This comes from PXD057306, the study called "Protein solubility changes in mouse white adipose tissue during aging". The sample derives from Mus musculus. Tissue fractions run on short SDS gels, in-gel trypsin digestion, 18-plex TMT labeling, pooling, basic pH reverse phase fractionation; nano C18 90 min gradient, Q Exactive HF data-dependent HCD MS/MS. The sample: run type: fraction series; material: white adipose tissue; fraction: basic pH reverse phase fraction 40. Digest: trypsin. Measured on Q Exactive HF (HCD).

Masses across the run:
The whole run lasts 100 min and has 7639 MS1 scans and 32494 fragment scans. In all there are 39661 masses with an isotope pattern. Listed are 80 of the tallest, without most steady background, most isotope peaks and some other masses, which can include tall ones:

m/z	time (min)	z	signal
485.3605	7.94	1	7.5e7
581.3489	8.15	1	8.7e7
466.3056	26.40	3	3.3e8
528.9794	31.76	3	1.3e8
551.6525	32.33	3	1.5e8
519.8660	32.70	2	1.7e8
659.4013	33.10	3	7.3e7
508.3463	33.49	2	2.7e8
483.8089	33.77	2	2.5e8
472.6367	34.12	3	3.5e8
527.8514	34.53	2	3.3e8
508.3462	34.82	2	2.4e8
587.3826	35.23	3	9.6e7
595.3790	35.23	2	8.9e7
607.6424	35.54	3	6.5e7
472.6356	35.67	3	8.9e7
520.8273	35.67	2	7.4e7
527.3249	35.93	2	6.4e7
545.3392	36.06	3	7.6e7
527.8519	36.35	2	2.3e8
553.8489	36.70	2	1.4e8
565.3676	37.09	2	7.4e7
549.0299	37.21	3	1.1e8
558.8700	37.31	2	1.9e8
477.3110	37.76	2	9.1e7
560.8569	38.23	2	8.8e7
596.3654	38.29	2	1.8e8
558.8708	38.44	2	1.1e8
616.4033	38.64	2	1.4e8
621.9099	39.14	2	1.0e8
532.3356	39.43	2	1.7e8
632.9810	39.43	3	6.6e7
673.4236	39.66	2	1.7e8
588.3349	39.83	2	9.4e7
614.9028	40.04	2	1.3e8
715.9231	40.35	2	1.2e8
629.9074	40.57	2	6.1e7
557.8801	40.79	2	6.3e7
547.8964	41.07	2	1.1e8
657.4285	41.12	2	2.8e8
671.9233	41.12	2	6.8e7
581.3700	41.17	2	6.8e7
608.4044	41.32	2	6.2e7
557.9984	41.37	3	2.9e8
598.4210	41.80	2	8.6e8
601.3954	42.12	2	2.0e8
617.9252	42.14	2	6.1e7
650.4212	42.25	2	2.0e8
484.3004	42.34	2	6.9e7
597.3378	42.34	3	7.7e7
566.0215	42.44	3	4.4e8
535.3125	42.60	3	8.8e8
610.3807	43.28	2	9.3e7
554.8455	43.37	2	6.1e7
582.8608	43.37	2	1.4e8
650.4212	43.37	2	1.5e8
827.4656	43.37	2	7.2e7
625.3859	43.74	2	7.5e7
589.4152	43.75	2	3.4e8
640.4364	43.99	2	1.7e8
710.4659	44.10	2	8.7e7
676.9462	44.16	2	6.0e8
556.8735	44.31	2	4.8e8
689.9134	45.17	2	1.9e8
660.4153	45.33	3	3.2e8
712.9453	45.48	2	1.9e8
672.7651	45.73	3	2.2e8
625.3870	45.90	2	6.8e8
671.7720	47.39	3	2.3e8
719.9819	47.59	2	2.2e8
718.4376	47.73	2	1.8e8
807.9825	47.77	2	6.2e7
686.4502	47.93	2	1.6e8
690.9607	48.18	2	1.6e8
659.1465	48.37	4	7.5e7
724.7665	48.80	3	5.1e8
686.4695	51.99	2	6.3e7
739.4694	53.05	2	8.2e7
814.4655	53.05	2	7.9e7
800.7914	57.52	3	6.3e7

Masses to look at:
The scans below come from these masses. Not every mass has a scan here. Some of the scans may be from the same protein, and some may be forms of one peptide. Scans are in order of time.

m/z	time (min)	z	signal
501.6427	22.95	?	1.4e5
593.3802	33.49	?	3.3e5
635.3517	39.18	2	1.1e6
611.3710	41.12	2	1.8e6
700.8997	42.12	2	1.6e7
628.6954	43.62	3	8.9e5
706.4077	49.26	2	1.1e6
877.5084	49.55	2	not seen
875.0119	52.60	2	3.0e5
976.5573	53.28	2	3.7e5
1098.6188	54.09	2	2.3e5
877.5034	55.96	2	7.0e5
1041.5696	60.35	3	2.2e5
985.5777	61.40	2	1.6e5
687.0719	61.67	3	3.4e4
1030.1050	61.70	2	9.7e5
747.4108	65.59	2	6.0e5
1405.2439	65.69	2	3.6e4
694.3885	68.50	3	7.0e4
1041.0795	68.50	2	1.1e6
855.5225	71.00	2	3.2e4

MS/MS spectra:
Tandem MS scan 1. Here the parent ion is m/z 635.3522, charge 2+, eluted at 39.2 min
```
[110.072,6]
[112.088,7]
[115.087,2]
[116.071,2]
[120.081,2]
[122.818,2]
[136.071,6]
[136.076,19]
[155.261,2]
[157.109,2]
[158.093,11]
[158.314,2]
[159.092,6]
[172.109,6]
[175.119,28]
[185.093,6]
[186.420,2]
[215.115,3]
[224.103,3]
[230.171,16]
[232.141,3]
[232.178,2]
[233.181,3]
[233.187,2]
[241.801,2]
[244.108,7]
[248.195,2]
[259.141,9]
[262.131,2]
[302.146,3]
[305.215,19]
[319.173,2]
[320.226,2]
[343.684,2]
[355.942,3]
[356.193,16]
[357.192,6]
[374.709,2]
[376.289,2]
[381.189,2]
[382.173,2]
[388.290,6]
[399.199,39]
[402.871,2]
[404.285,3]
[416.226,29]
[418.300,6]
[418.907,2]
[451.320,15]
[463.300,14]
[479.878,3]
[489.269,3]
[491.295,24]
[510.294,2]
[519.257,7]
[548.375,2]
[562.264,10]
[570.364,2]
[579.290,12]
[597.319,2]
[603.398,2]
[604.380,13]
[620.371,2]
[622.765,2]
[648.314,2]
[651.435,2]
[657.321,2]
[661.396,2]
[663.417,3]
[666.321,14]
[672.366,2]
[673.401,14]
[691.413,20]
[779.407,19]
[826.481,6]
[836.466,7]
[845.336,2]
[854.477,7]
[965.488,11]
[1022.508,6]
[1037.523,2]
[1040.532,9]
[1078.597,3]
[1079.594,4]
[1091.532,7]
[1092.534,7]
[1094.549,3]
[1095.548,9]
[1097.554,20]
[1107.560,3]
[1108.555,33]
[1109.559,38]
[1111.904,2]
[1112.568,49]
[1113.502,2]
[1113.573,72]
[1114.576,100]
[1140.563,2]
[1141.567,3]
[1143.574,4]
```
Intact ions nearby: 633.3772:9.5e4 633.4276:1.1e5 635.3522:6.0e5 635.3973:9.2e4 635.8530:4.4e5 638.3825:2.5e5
Assignments: y1 = 175.119, y2 = 232.141, y3 = 319.173, y4 = 416.226, y5 = 579.290, y6 = 666.321, y7 = 779.407, b1 = 491.295, b2 = 604.380, b3 = 691.413, b4 = 854.477, y1-H2O = 157.109, y1-NH3 = 158.093, y2-NH3 = 215.115, y3-NH3 = 302.146, y4-NH3 = 399.199, y5-NH3 = 562.264, y6-H2O = 648.314, b3-H2O = 673.401, b4-H2O = 836.466, a1 = 463.300, a3 = 663.417, a4 = 826.481, imm(R-NH3) = 112.088, imm(Y) = 136.076, imm(W) = 159.092, cleaved tag = 305.215
Candidate: (tmtpro)-WLSYPSGR (confidence 99%)
Protein: Probable E3 ubiquitin-protein ligase HERC4 (Herc4, Q6PAV2)

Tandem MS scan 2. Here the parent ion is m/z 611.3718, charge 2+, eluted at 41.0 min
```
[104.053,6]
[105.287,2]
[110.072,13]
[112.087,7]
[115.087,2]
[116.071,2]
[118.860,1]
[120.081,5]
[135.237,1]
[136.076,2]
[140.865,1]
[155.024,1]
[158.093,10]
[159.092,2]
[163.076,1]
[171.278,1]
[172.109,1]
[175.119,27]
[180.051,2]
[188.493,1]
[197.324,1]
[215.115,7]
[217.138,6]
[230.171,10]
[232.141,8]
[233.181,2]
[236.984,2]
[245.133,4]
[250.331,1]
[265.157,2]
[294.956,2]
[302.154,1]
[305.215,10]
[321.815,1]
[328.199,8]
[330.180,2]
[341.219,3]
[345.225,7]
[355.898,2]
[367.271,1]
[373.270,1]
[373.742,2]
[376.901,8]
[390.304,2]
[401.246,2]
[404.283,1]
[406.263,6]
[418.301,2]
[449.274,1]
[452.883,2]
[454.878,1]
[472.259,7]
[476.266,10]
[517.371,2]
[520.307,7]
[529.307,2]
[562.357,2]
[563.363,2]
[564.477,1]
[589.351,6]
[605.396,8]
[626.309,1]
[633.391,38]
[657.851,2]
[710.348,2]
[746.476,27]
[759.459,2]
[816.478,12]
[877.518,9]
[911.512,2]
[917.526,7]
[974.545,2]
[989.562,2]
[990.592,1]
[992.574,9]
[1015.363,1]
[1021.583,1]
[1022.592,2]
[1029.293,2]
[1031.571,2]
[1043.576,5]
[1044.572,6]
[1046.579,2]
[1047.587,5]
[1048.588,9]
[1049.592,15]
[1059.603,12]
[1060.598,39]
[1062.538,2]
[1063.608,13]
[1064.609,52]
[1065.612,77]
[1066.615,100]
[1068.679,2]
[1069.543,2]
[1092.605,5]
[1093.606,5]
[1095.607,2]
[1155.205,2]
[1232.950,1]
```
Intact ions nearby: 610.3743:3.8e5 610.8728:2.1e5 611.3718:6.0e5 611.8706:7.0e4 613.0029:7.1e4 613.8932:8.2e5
Assignments: y1 = 175.119, y2 = 232.141, y3 = 345.225, y4 = 476.266, y5 = 589.351, y7 = 759.459, y8 = 816.478, b1 = 406.263, b3 = 520.307, b4 = 633.391, b5 = 746.476, b6 = 877.518, b7 = 990.592, y1-NH3 = 158.093, y2-NH3 = 215.115, y3-NH3 = 328.199, a4 = 605.396, int MLG = 302.154, int GGII = 341.219, imm(M) = 104.053, imm(R-NH3) = 112.087, cleaved tag = 305.215
Candidate: (tmtpro)-TGGIIMLGR (confidence 99%)
Protein: Acetoacetyl-CoA synthetase (Aacs, Q9D2R0)

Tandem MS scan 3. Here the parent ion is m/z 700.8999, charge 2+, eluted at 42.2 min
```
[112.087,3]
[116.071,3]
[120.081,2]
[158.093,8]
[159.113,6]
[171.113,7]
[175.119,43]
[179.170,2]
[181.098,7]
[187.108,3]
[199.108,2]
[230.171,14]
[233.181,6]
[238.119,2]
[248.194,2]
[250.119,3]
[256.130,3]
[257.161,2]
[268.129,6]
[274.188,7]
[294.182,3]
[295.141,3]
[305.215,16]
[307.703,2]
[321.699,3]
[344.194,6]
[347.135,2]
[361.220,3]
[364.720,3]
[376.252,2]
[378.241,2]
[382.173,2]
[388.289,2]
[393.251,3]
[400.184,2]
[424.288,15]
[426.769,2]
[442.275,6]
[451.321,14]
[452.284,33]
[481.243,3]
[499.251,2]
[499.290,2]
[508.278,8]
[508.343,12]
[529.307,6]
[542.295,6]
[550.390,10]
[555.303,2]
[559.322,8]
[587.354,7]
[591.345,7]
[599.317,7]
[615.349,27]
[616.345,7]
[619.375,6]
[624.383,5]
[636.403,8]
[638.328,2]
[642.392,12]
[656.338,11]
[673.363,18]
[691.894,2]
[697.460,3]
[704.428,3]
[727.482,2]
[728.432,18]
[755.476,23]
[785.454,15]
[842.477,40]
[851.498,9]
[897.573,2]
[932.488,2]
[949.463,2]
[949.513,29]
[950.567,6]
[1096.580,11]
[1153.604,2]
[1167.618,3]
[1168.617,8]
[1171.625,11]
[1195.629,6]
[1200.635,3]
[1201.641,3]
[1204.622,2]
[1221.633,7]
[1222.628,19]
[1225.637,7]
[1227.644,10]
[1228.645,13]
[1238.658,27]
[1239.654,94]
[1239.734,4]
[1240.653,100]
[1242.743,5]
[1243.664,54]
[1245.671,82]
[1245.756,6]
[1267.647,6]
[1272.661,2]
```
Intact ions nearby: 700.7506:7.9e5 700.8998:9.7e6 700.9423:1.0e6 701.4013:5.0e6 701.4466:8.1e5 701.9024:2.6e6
Assignments: y1 = 175.119, y2 = 274.188, y3 = 361.220, y5 = 559.322, y6 = 616.345, y7 = 673.363, y9 = 949.513, b1 = 452.284, b2 = 615.349, b3 = 728.432, b4 = 785.454, b5 = 842.477, y1-NH3 = 158.093, y2-NH3 = 257.161, y3-NH3 = 344.194, y5-NH3 = 542.295, y6-NH3 = 599.317, y7-NH3 = 656.338, y9-NH3 = 932.488, a1 = 424.288, a2 = 587.354, p-H2O^2 = 691.894, int GPT-H2O = 238.119, int GPT = 256.130, imm(R-NH3) = 112.087, imm(F) = 120.081, cleaved tag = 305.215
Candidate: (tmtpro)-FYLGGPTSVR (confidence 99%)
Protein: Sorting and assembly machinery component 50 homolog (Samm50, Q8BGH2)

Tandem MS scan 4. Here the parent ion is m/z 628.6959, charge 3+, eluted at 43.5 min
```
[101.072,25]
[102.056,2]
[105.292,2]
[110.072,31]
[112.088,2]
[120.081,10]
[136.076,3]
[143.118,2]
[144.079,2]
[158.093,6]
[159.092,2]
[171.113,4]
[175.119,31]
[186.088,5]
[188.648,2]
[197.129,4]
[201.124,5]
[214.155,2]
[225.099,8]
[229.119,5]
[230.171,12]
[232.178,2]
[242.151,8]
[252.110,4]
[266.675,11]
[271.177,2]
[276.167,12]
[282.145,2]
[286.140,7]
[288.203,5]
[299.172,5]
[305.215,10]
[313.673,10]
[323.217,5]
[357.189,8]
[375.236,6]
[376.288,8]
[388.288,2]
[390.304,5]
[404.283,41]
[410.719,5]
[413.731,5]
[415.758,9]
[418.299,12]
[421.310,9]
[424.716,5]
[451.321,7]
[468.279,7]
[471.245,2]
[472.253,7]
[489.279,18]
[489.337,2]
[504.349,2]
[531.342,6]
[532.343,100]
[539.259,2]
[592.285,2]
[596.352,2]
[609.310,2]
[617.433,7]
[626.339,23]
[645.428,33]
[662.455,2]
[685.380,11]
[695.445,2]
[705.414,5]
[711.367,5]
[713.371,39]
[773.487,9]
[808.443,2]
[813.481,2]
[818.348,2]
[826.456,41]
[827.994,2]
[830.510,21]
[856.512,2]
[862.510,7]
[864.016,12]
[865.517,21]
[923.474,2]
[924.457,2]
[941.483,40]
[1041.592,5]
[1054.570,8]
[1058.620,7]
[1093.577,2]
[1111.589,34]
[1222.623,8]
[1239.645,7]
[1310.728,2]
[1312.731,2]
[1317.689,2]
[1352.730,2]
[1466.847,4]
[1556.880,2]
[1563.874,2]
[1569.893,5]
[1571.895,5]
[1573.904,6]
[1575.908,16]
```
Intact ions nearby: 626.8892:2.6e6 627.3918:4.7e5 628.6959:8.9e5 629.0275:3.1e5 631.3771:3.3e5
Assignments: y1 = 175.119, y2 = 288.203, y3 = 375.236, y4 = 489.279, y5 = 626.339, y5^2 = 313.673, y6 = 713.371, y6^2 = 357.189, y7 = 826.456, y7^2 = 413.731, y8 = 941.483, y8^2 = 471.245, y9 = 1054.570, y10 = 1111.589, y11 = 1239.645, y12 = 1352.730, b1 = 404.283, b2 = 532.343, b3 = 645.428, b4 = 773.487, b5 = 830.510, b7 = 1058.620, y1-NH3 = 158.093, y2-NH3 = 271.177, y4-NH3 = 472.253, y5-NH3 = 609.310, y7-H2O = 808.443, y8-H2O = 923.474, y8-NH3 = 924.457, y10-H2O = 1093.577, y11-NH3 = 1222.623, b5-NH3 = 813.481, b7-NH3 = 1041.592, a1 = 376.288, a2 = 504.349, a3 = 617.433, int GL-CO = 143.118, int GL = 171.113, int QG = 186.088, int LS = 201.124, int QL-CO = 214.155, int SH = 225.099, int LD = 229.119, int QL = 242.151, int HN = 252.110, int GLD = 286.140, int LQG = 299.172, imm(Q) = 101.072, imm(H) = 110.072, imm(R-NH3) = 112.088, cleaved tag = 305.215
Candidate: (tmtpro)-VQLQGLDLSHNSLR (confidence 99%)
Protein: Monocyte differentiation antigen CD14 (Cd14, P10810)

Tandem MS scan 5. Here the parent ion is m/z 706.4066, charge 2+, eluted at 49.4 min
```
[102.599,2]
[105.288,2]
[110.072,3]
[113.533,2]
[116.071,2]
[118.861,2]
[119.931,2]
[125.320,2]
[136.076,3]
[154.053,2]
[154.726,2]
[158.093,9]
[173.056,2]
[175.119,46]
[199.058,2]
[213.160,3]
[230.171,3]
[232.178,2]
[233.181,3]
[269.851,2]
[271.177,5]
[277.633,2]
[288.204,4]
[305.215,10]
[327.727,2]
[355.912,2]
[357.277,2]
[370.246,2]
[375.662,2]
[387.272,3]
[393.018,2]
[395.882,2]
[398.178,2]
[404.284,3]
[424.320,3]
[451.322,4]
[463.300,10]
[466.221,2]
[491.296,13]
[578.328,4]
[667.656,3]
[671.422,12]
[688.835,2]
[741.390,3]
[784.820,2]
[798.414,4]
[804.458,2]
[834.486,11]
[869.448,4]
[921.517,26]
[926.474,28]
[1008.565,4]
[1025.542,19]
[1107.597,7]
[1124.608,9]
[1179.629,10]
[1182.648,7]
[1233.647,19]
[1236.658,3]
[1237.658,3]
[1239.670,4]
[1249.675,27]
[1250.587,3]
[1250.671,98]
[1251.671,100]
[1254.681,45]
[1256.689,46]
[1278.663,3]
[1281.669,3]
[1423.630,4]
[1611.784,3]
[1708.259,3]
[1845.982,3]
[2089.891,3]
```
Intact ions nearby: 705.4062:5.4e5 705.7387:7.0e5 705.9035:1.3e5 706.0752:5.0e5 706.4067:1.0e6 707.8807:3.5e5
Assignments: y1 = 175.119, y2 = 288.204, y3 = 387.272, y7 = 671.422, y8 = 834.486, y9 = 921.517, b1 = 491.296, b2 = 578.328, b3 = 741.390, b4 = 798.414, b5 = 869.448, b6 = 926.474, b7 = 1025.542, b8 = 1124.608, y1-NH3 = 158.093, y2-NH3 = 271.177, y3-NH3 = 370.246, a1 = 463.300, imm(Y) = 136.076, cleaved tag = 305.215
Candidate: (tmtpro)-WSYGAGVVLR (confidence 99%)
Protein: Sorting and assembly machinery component 50 homolog (Samm50, Q8BGH2)

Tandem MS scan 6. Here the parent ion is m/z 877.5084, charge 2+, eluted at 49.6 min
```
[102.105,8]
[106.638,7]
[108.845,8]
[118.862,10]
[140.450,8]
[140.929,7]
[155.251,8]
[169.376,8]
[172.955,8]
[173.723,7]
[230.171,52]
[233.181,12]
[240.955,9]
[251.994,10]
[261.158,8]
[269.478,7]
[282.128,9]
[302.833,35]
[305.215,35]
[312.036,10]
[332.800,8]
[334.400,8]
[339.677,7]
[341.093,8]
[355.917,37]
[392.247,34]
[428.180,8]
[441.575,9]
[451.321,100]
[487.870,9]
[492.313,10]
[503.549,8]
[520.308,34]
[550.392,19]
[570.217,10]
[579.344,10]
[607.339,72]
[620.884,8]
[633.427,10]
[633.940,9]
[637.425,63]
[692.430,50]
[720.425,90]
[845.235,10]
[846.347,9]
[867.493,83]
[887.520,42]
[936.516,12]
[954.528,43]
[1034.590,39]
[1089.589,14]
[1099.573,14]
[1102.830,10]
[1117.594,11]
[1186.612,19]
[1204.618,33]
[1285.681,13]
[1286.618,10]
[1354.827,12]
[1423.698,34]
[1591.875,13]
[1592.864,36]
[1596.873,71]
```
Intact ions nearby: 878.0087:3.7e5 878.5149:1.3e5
Assignments: y1 = 451.321, y2 = 550.392, y3 = 637.425, y5 = 887.520, y6 = 1034.590, b1 = 392.247, b2 = 520.308, b3 = 607.339, b4 = 720.425, b5 = 867.493, b6 = 954.528, b7 = 1117.594, b8 = 1204.618, b6-H2O = 936.516, b7-H2O = 1099.573, b8-H2O = 1186.612, b9-H2O = 1285.681, a2 = 492.313, a3 = 579.344, a4 = 692.430, a7 = 1089.589, cleaved tag = 305.215
Candidate: (tmtpro)-SQSLFSYSVK(tmtpro) (confidence 99%)
Protein: Serum amyloid P-component (Apcs, P12246)

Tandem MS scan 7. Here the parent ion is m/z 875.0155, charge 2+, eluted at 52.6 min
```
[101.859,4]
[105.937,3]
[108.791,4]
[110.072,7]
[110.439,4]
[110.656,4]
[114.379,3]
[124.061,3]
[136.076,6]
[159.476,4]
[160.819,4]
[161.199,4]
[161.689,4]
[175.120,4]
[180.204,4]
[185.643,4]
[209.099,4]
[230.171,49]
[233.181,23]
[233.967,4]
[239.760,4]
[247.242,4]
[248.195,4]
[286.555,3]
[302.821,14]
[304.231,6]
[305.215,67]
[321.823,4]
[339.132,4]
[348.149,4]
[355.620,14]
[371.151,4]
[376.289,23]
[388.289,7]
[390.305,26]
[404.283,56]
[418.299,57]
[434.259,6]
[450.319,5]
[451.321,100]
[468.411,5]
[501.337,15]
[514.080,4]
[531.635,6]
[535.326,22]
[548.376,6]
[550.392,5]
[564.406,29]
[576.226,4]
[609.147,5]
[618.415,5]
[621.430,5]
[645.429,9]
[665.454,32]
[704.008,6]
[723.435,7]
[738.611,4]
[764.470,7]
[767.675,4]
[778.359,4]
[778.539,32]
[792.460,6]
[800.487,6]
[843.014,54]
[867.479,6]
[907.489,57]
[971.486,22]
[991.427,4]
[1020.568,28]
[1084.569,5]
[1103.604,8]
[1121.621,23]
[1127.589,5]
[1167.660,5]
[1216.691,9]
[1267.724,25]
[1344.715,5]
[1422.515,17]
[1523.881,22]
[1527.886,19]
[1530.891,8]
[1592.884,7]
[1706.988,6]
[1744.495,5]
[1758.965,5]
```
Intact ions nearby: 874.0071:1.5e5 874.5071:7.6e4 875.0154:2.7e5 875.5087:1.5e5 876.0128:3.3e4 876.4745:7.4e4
Assignments: y1 = 451.321, y2 = 564.406, y3 = 665.454, y4 = 778.539, b1 = 418.299, b5 = 971.486, b6 = 1084.569, y7-NH3 = 1167.660, y8-CH4SO = 1267.724, b2-CH4SO = 501.337, b4-CH4SO = 792.460, b5-CH4SO = 907.489, b6-CH4SO = 1020.568, b7-CH4SO = 1121.621, a1 = 390.305, p-CH4SO^2 = 843.014, imm(Y) = 136.076, cleaved tag = 305.215
Candidate: (tmtpro)-LM(ox)QYDITIK(tmtpro) (confidence 55%)
Protein: Inter-alpha-trypsin inhibitor heavy chain H1 (Itih1, Q61702), if the peptide is right

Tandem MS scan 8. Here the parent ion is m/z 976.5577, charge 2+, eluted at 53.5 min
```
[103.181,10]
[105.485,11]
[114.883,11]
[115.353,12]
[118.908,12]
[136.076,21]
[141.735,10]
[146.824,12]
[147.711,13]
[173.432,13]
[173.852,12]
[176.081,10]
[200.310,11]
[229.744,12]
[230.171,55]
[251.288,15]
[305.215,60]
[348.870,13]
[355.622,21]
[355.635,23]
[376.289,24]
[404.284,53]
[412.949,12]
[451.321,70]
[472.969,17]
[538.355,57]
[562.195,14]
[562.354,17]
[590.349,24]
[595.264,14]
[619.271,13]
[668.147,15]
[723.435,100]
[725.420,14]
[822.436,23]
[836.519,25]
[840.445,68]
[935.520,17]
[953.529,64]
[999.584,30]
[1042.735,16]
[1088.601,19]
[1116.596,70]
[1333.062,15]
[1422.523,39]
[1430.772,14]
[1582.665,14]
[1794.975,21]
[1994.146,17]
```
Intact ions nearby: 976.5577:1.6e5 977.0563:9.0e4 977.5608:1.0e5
Assignments: y1 = 451.321, y2 = 538.355, y4 = 723.435, y5 = 836.519, y6 = 999.584, b1 = 404.284, b3 = 590.349, b5 = 840.445, b6 = 953.529, b7 = 1116.596, b5-H2O = 822.436, b6-H2O = 935.520, a1 = 376.289, a3 = 562.354, a7 = 1088.601, imm(Y) = 136.076, cleaved tag = 305.215
Candidate: (tmtpro)-VGEYSLYIGQSK(tmtpro) (confidence 99%)
Protein: Serum amyloid P-component (Apcs, P12246)

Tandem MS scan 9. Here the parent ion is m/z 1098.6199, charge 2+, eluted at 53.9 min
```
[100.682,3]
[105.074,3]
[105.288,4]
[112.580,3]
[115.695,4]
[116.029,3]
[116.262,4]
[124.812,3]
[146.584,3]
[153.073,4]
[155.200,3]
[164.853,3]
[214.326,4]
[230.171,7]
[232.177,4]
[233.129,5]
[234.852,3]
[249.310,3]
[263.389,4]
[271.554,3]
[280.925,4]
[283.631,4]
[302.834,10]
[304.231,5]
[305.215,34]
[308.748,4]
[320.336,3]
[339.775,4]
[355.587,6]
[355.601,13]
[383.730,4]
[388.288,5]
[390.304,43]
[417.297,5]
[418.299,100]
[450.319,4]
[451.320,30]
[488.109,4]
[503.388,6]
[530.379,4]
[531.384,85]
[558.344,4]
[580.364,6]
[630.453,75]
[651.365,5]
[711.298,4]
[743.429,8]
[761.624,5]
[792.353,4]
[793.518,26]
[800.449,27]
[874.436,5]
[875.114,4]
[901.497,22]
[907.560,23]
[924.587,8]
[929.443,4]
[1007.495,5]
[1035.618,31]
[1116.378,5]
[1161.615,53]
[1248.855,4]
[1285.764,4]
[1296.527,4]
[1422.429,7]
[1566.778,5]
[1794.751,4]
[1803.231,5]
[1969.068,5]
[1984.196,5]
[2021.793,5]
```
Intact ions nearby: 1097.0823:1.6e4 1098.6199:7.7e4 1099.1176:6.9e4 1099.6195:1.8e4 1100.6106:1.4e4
Assignments: y1 = 451.320, y2 = 580.364, y3 = 743.429, y4 = 800.449, y5 = 901.497, y7 = 1161.615, y10 = 1566.778, b1 = 418.299, b2 = 531.384, b3 = 630.453, b4 = 793.518, b5 = 907.560, b6 = 1035.618, a1 = 390.304, a2 = 503.388, int PYTGYE = 711.298, cleaved tag = 305.215
Candidate: (tmtpro)-IIVYNQPYTGYEK(tmtpro) (confidence 99%)
Protein: Carboxypeptidase Q (Cpq, Q9WVJ3)

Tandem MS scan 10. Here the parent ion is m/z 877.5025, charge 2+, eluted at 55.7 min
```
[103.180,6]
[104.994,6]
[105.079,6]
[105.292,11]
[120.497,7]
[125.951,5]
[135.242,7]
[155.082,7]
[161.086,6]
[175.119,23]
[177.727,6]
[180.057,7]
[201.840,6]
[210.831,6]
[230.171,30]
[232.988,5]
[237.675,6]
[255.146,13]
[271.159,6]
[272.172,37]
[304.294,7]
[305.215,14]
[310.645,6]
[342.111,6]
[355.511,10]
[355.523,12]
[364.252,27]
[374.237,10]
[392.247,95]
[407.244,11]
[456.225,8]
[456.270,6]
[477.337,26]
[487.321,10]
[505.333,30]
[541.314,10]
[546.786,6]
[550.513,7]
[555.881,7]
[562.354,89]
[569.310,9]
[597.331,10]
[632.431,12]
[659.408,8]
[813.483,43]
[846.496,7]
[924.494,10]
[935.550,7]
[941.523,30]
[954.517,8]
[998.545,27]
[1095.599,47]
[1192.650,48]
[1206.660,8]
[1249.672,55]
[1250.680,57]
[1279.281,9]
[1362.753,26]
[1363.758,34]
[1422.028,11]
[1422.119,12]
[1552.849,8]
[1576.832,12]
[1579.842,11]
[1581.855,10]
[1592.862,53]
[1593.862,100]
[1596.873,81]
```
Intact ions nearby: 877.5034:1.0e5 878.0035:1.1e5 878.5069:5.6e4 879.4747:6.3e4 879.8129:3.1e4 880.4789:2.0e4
Assignments: y1 = 175.119, y2 = 272.172, y8 = 941.523, y9 = 998.545, y10 = 1095.599, y11 = 1192.650, y12 = 1249.672, y13 = 1362.753, b1 = 392.247, b2 = 505.333, b3 = 562.354, b4 = 659.408, b6 = 813.483, y2-NH3 = 255.146, y8-NH3 = 924.494, b2-H2O = 487.321, b10-H2O = 1250.680, a1 = 364.252, a2 = 477.337, int GP = 155.082, int PPFN = 456.225, int PPFNI = 569.310, cleaved tag = 305.215, y13 iso1 = 1363.758
Candidate: (tmtpro)-SLGPPGPPFNITPR (confidence 99%)
Protein: Myoferlin (Myof, Q69ZN7)

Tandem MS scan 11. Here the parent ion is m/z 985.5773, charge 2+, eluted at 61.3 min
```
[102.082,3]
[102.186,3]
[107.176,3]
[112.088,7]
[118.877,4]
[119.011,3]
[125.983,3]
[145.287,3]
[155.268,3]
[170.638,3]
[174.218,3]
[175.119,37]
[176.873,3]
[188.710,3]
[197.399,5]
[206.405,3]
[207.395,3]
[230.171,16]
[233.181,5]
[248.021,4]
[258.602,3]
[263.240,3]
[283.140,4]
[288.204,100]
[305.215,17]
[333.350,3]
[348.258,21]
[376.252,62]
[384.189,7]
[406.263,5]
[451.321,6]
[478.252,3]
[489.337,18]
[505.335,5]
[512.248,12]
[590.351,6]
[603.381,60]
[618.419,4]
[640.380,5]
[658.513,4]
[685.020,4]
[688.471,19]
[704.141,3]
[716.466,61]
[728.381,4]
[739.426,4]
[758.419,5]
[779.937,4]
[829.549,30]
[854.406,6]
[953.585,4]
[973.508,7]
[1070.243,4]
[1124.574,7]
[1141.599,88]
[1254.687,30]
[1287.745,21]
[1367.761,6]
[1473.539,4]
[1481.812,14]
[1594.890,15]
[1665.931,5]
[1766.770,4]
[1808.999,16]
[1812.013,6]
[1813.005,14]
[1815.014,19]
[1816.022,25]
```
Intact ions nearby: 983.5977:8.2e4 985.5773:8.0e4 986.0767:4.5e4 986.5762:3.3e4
Assignments: y1 = 175.119, y2 = 288.204, y6 = 758.419, y8 = 973.508, y10 = 1141.599, y11 = 1254.687, y12 = 1367.761, y13 = 1481.812, y14 = 1594.890, b1 = 376.252, b2 = 489.337, b3 = 603.381, b4 = 716.466, b5 = 829.549, y8-H2O^2 = 478.252, y10-NH3 = 1124.574, b13-NH3 = 1665.931, a1 = 348.258, a4 = 688.471, int PAN = 283.140, int PANT = 384.189, int PANTQ = 512.248, imm(R-NH3) = 112.088, cleaved tag = 305.215
Candidate: (tmtpro)-AINLLPANTQINDIR (confidence 99%)
Protein: Vam6/Vps39-like protein (Vps39, Q8R5L3)

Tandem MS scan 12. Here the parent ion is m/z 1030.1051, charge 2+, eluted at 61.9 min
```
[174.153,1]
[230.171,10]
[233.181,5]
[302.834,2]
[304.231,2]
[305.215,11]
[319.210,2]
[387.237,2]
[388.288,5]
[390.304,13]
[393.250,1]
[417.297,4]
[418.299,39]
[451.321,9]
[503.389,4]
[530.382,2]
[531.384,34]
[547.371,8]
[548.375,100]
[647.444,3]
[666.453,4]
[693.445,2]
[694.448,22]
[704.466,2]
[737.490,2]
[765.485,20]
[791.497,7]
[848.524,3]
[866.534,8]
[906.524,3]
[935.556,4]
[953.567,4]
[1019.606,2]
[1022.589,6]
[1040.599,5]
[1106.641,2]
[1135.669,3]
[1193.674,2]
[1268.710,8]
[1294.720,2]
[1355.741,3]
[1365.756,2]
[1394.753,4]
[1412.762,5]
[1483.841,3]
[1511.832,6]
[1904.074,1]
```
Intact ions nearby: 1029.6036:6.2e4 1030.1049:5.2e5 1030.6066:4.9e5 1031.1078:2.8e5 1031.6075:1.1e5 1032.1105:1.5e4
Assignments: y1 = 451.321, y2 = 548.375, y3 = 647.444, y4 = 704.466, y5 = 791.497, y6 = 906.524, y7 = 1019.606, y8 = 1106.641, y9 = 1193.674, y10 = 1294.720, y11 = 1365.756, b1 = 418.299, b2 = 531.384, b3 = 694.448, b4 = 765.485, b5 = 866.534, b6 = 953.567, b7 = 1040.599, b9 = 1268.710, b10 = 1355.741, b11 = 1412.762, b12 = 1511.832, b5-H2O = 848.524, b6-H2O = 935.556, b7-H2O = 1022.589, b8-H2O = 1135.669, b11-H2O = 1394.753, a1 = 390.304, a2 = 503.389, a3 = 666.453, a4 = 737.490, a12 = 1483.841, cleaved tag = 305.215
Candidate: (tmtpro)-LIYATSSLDSGVPK(tmtpro) (confidence 99%)
Protein: Single-chain variable (Wgn-scFv, A0A1E1GJG6)

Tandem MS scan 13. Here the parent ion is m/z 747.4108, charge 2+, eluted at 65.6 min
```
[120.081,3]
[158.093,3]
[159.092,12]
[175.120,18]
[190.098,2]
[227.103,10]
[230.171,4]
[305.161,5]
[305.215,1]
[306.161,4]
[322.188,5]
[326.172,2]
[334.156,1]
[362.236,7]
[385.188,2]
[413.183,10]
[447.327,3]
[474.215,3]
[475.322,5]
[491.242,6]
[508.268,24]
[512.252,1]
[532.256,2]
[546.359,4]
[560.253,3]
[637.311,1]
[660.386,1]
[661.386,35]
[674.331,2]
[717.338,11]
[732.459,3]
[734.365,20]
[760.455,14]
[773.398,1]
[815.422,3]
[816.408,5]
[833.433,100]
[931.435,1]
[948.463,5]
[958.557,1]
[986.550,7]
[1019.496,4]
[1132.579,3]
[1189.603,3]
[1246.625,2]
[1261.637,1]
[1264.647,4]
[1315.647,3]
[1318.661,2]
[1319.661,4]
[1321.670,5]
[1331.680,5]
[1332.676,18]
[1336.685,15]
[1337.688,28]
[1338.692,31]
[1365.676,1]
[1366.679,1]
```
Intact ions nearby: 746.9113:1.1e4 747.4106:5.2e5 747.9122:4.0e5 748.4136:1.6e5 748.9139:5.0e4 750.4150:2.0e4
Assignments: y1 = 175.120, y2 = 322.188, y3 = 508.268, y4 = 637.311, y5 = 734.365, y6 = 833.433, y7 = 948.463, y8 = 1019.496, y9 = 1132.579, b1 = 362.236, b2 = 475.322, b3 = 546.359, b4 = 661.386, b5 = 760.455, b7 = 986.550, y1-NH3 = 158.093, y2-NH3 = 305.161, y3-NH3 = 491.242, y5-NH3 = 717.338, y6-H2O = 815.422, y6-NH3 = 816.408, y7-NH3 = 931.435, a2 = 447.327, a5 = 732.459, a7 = 958.557, int PE = 227.103, int WF-CO = 306.161, int VPE = 326.172, int WF = 334.156, int PEW = 413.183, int VPEW = 512.252, int PEWF = 560.253, imm(F) = 120.081, imm(W) = 159.092, cleaved tag = 305.215
Candidate: (tmtpro)-GIADVPEWFR (confidence 99%)
Protein: Acetoacetyl-CoA synthetase (Aacs, Q9D2R0)

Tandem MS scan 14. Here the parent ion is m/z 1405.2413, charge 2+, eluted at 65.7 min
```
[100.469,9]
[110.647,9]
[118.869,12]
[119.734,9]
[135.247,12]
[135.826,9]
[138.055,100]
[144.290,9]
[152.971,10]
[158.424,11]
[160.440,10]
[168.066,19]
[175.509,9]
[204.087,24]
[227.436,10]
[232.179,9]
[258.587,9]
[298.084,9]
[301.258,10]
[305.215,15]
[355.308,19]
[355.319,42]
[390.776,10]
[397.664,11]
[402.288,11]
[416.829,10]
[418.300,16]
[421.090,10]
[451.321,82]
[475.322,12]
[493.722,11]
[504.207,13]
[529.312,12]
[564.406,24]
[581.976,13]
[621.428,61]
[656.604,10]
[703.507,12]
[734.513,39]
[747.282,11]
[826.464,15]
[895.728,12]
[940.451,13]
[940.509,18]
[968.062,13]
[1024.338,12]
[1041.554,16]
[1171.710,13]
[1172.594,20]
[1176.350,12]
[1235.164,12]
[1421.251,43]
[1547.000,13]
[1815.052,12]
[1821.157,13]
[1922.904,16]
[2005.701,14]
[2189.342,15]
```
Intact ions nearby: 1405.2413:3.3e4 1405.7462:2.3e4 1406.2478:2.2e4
Assignments: y1 = 451.321, y2 = 564.406, y3 = 621.428, y4 = 734.513, b1 = 418.300, b5 = 826.464, b6 = 940.509, b7 = 1041.554, b8 = 1172.594, cleaved tag = 305.215
Candidate: (tmtpro)-LTGSYNTMVGNNEGSM(ox)VLGLK(tmtpro) (confidence 80%) / (tmtpro)-LTGSYNTM(ox)VGNNEGSMVLGLK(tmtpro) (confidence 5%)
Protein: Sorting and assembly machinery component 50 homolog (Samm50, Q8BGH2)

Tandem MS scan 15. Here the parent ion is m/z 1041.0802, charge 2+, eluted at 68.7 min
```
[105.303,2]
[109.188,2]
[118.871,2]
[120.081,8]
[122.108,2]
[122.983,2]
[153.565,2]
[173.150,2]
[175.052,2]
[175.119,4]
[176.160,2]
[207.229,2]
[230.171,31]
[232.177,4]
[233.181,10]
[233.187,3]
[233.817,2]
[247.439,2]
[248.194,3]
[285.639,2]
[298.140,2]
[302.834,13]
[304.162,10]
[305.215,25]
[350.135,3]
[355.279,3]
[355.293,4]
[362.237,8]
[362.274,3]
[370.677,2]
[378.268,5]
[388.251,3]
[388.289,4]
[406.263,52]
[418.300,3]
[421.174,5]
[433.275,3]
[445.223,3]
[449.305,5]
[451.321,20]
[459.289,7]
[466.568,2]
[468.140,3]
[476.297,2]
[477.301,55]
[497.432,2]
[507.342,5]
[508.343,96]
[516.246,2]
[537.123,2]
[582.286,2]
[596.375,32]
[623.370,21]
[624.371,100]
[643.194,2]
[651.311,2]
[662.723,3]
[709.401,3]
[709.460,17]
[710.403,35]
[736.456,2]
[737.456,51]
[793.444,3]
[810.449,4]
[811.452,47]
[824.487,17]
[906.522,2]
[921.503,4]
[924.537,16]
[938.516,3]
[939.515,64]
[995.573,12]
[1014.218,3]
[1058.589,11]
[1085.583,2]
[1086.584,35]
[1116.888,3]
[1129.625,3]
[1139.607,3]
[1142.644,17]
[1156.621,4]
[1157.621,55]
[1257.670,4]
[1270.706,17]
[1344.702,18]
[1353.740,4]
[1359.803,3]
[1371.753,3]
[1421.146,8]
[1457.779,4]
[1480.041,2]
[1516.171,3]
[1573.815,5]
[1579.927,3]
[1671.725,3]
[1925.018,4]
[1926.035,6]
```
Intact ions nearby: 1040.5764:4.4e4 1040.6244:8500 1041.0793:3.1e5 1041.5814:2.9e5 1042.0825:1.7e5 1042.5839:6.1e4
Assignments: y1 = 451.321, y2 = 508.343, y3 = 623.370, y4 = 710.403, y5 = 811.452, y6 = 924.537, y7 = 995.573, y8 = 1142.644, y9 = 1257.670, y10 = 1344.702, y11 = 1457.779, b1 = 406.263, b2 = 477.301, b3 = 624.371, b4 = 737.456, b5 = 824.487, b6 = 939.515, b7 = 1086.584, b8 = 1157.621, b9 = 1270.706, b10 = 1371.753, b12 = 1573.815, y5-H2O = 793.444, y6-H2O = 906.522, b2-H2O = 459.289, b6-H2O = 921.503, b8-H2O = 1139.607, b10-H2O = 1353.740, a1 = 378.268, a2 = 449.305, a3 = 596.375, a4 = 709.460, a7 = 1058.589, a8 = 1129.625, int SDF = 350.135, int SDFA = 421.174, imm(F) = 120.081, cleaved tag = 305.215
Candidate: (tmtpro)-TAFISDFAITSDGK(tmtpro) (confidence 99%)
Protein: Inter-alpha-trypsin inhibitor heavy chain H1 (Itih1, Q61702)

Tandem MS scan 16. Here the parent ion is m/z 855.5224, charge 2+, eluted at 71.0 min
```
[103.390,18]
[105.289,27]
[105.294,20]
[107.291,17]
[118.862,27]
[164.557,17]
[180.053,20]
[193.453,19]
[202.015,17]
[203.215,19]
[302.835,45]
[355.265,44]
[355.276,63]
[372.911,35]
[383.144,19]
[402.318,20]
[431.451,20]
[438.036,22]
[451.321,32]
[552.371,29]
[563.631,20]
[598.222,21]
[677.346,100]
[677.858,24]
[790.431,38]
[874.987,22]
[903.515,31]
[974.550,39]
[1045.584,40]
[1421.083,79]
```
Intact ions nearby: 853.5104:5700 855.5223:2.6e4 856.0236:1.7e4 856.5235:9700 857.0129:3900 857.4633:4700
Assignments: y1 = 451.321, y2 = 552.371, b4 = 677.346, b5 = 790.431, b6 = 903.515, b7 = 974.550, b8 = 1045.584
Candidate: (tmtpro)-GEADILAALTK(tmtpro) (confidence 99%)
Protein: Tripartite motif-containing protein 26 (Trim26, Q99PN3)

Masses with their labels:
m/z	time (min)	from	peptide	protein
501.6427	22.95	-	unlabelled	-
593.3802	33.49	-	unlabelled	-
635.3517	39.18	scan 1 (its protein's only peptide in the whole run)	(tmtpro)-WLSYPSGR	Herc4 (rests on one peptide)
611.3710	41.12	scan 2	(tmtpro)-TGGIIMLGR	Aacs
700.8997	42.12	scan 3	(tmtpro)-FYLGGPTSVR	Samm50
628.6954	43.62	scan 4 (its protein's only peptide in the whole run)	(tmtpro)-VQLQGLDLSHNSLR	Cd14 (rests on one peptide)
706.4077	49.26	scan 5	(tmtpro)-WSYGAGVVLR	Samm50
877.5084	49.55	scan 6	(tmtpro)-SQSLFSYSVK(tmtpro)	Apcs
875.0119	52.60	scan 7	(tmtpro)-LM(ox)QYDITIK(tmtpro) (uncertain)	Itih1, if the peptide is right
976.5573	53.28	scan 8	(tmtpro)-VGEYSLYIGQSK(tmtpro)	Apcs
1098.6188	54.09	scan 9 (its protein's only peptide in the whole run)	(tmtpro)-IIVYNQPYTGYEK(tmtpro)	Cpq (rests on one peptide)
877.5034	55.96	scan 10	(tmtpro)-SLGPPGPPFNITPR	Myof
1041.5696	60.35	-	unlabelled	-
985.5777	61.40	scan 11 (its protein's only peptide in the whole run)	(tmtpro)-AINLLPANTQINDIR	Vps39 (rests on one peptide)
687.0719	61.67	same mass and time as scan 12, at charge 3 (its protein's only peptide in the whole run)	(tmtpro)-LIYATSSLDSGVPK(tmtpro)	Wgn-scFv (rests on one peptide)
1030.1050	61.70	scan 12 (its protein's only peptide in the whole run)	(tmtpro)-LIYATSSLDSGVPK(tmtpro)	Wgn-scFv (rests on one peptide)
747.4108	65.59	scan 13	(tmtpro)-GIADVPEWFR	Aacs
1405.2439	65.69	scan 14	(tmtpro)-LTGSYNTMVGNNEGSM(ox)VLGLK(tmtpro) (site uncertain)	Samm50
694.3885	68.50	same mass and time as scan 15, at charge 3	(tmtpro)-TAFISDFAITSDGK(tmtpro)	Itih1
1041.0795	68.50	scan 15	(tmtpro)-TAFISDFAITSDGK(tmtpro)	Itih1
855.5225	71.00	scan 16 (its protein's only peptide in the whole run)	(tmtpro)-GEADILAALTK(tmtpro)	Trim26 (rests on one peptide)

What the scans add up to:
- Scans 2 and 13: 2 peptides of Acetoacetyl-CoA synthetase (Aacs, Q9D2R0). These scans cover residues 86-95 and 531-539 of its 672 residues.
- Scans 3, 5 and 14: 3 peptides of Sorting and assembly machinery component 50 homolog (Samm50, Q8BGH2). These scans cover residues 128-148, 337-346 and 424-433 of its 469 residues.
- Scans 6 and 8: 2 peptides of Serum amyloid P-component (Apcs, P12246). These scans cover residues 66-75 and 88-99 of its 224 residues.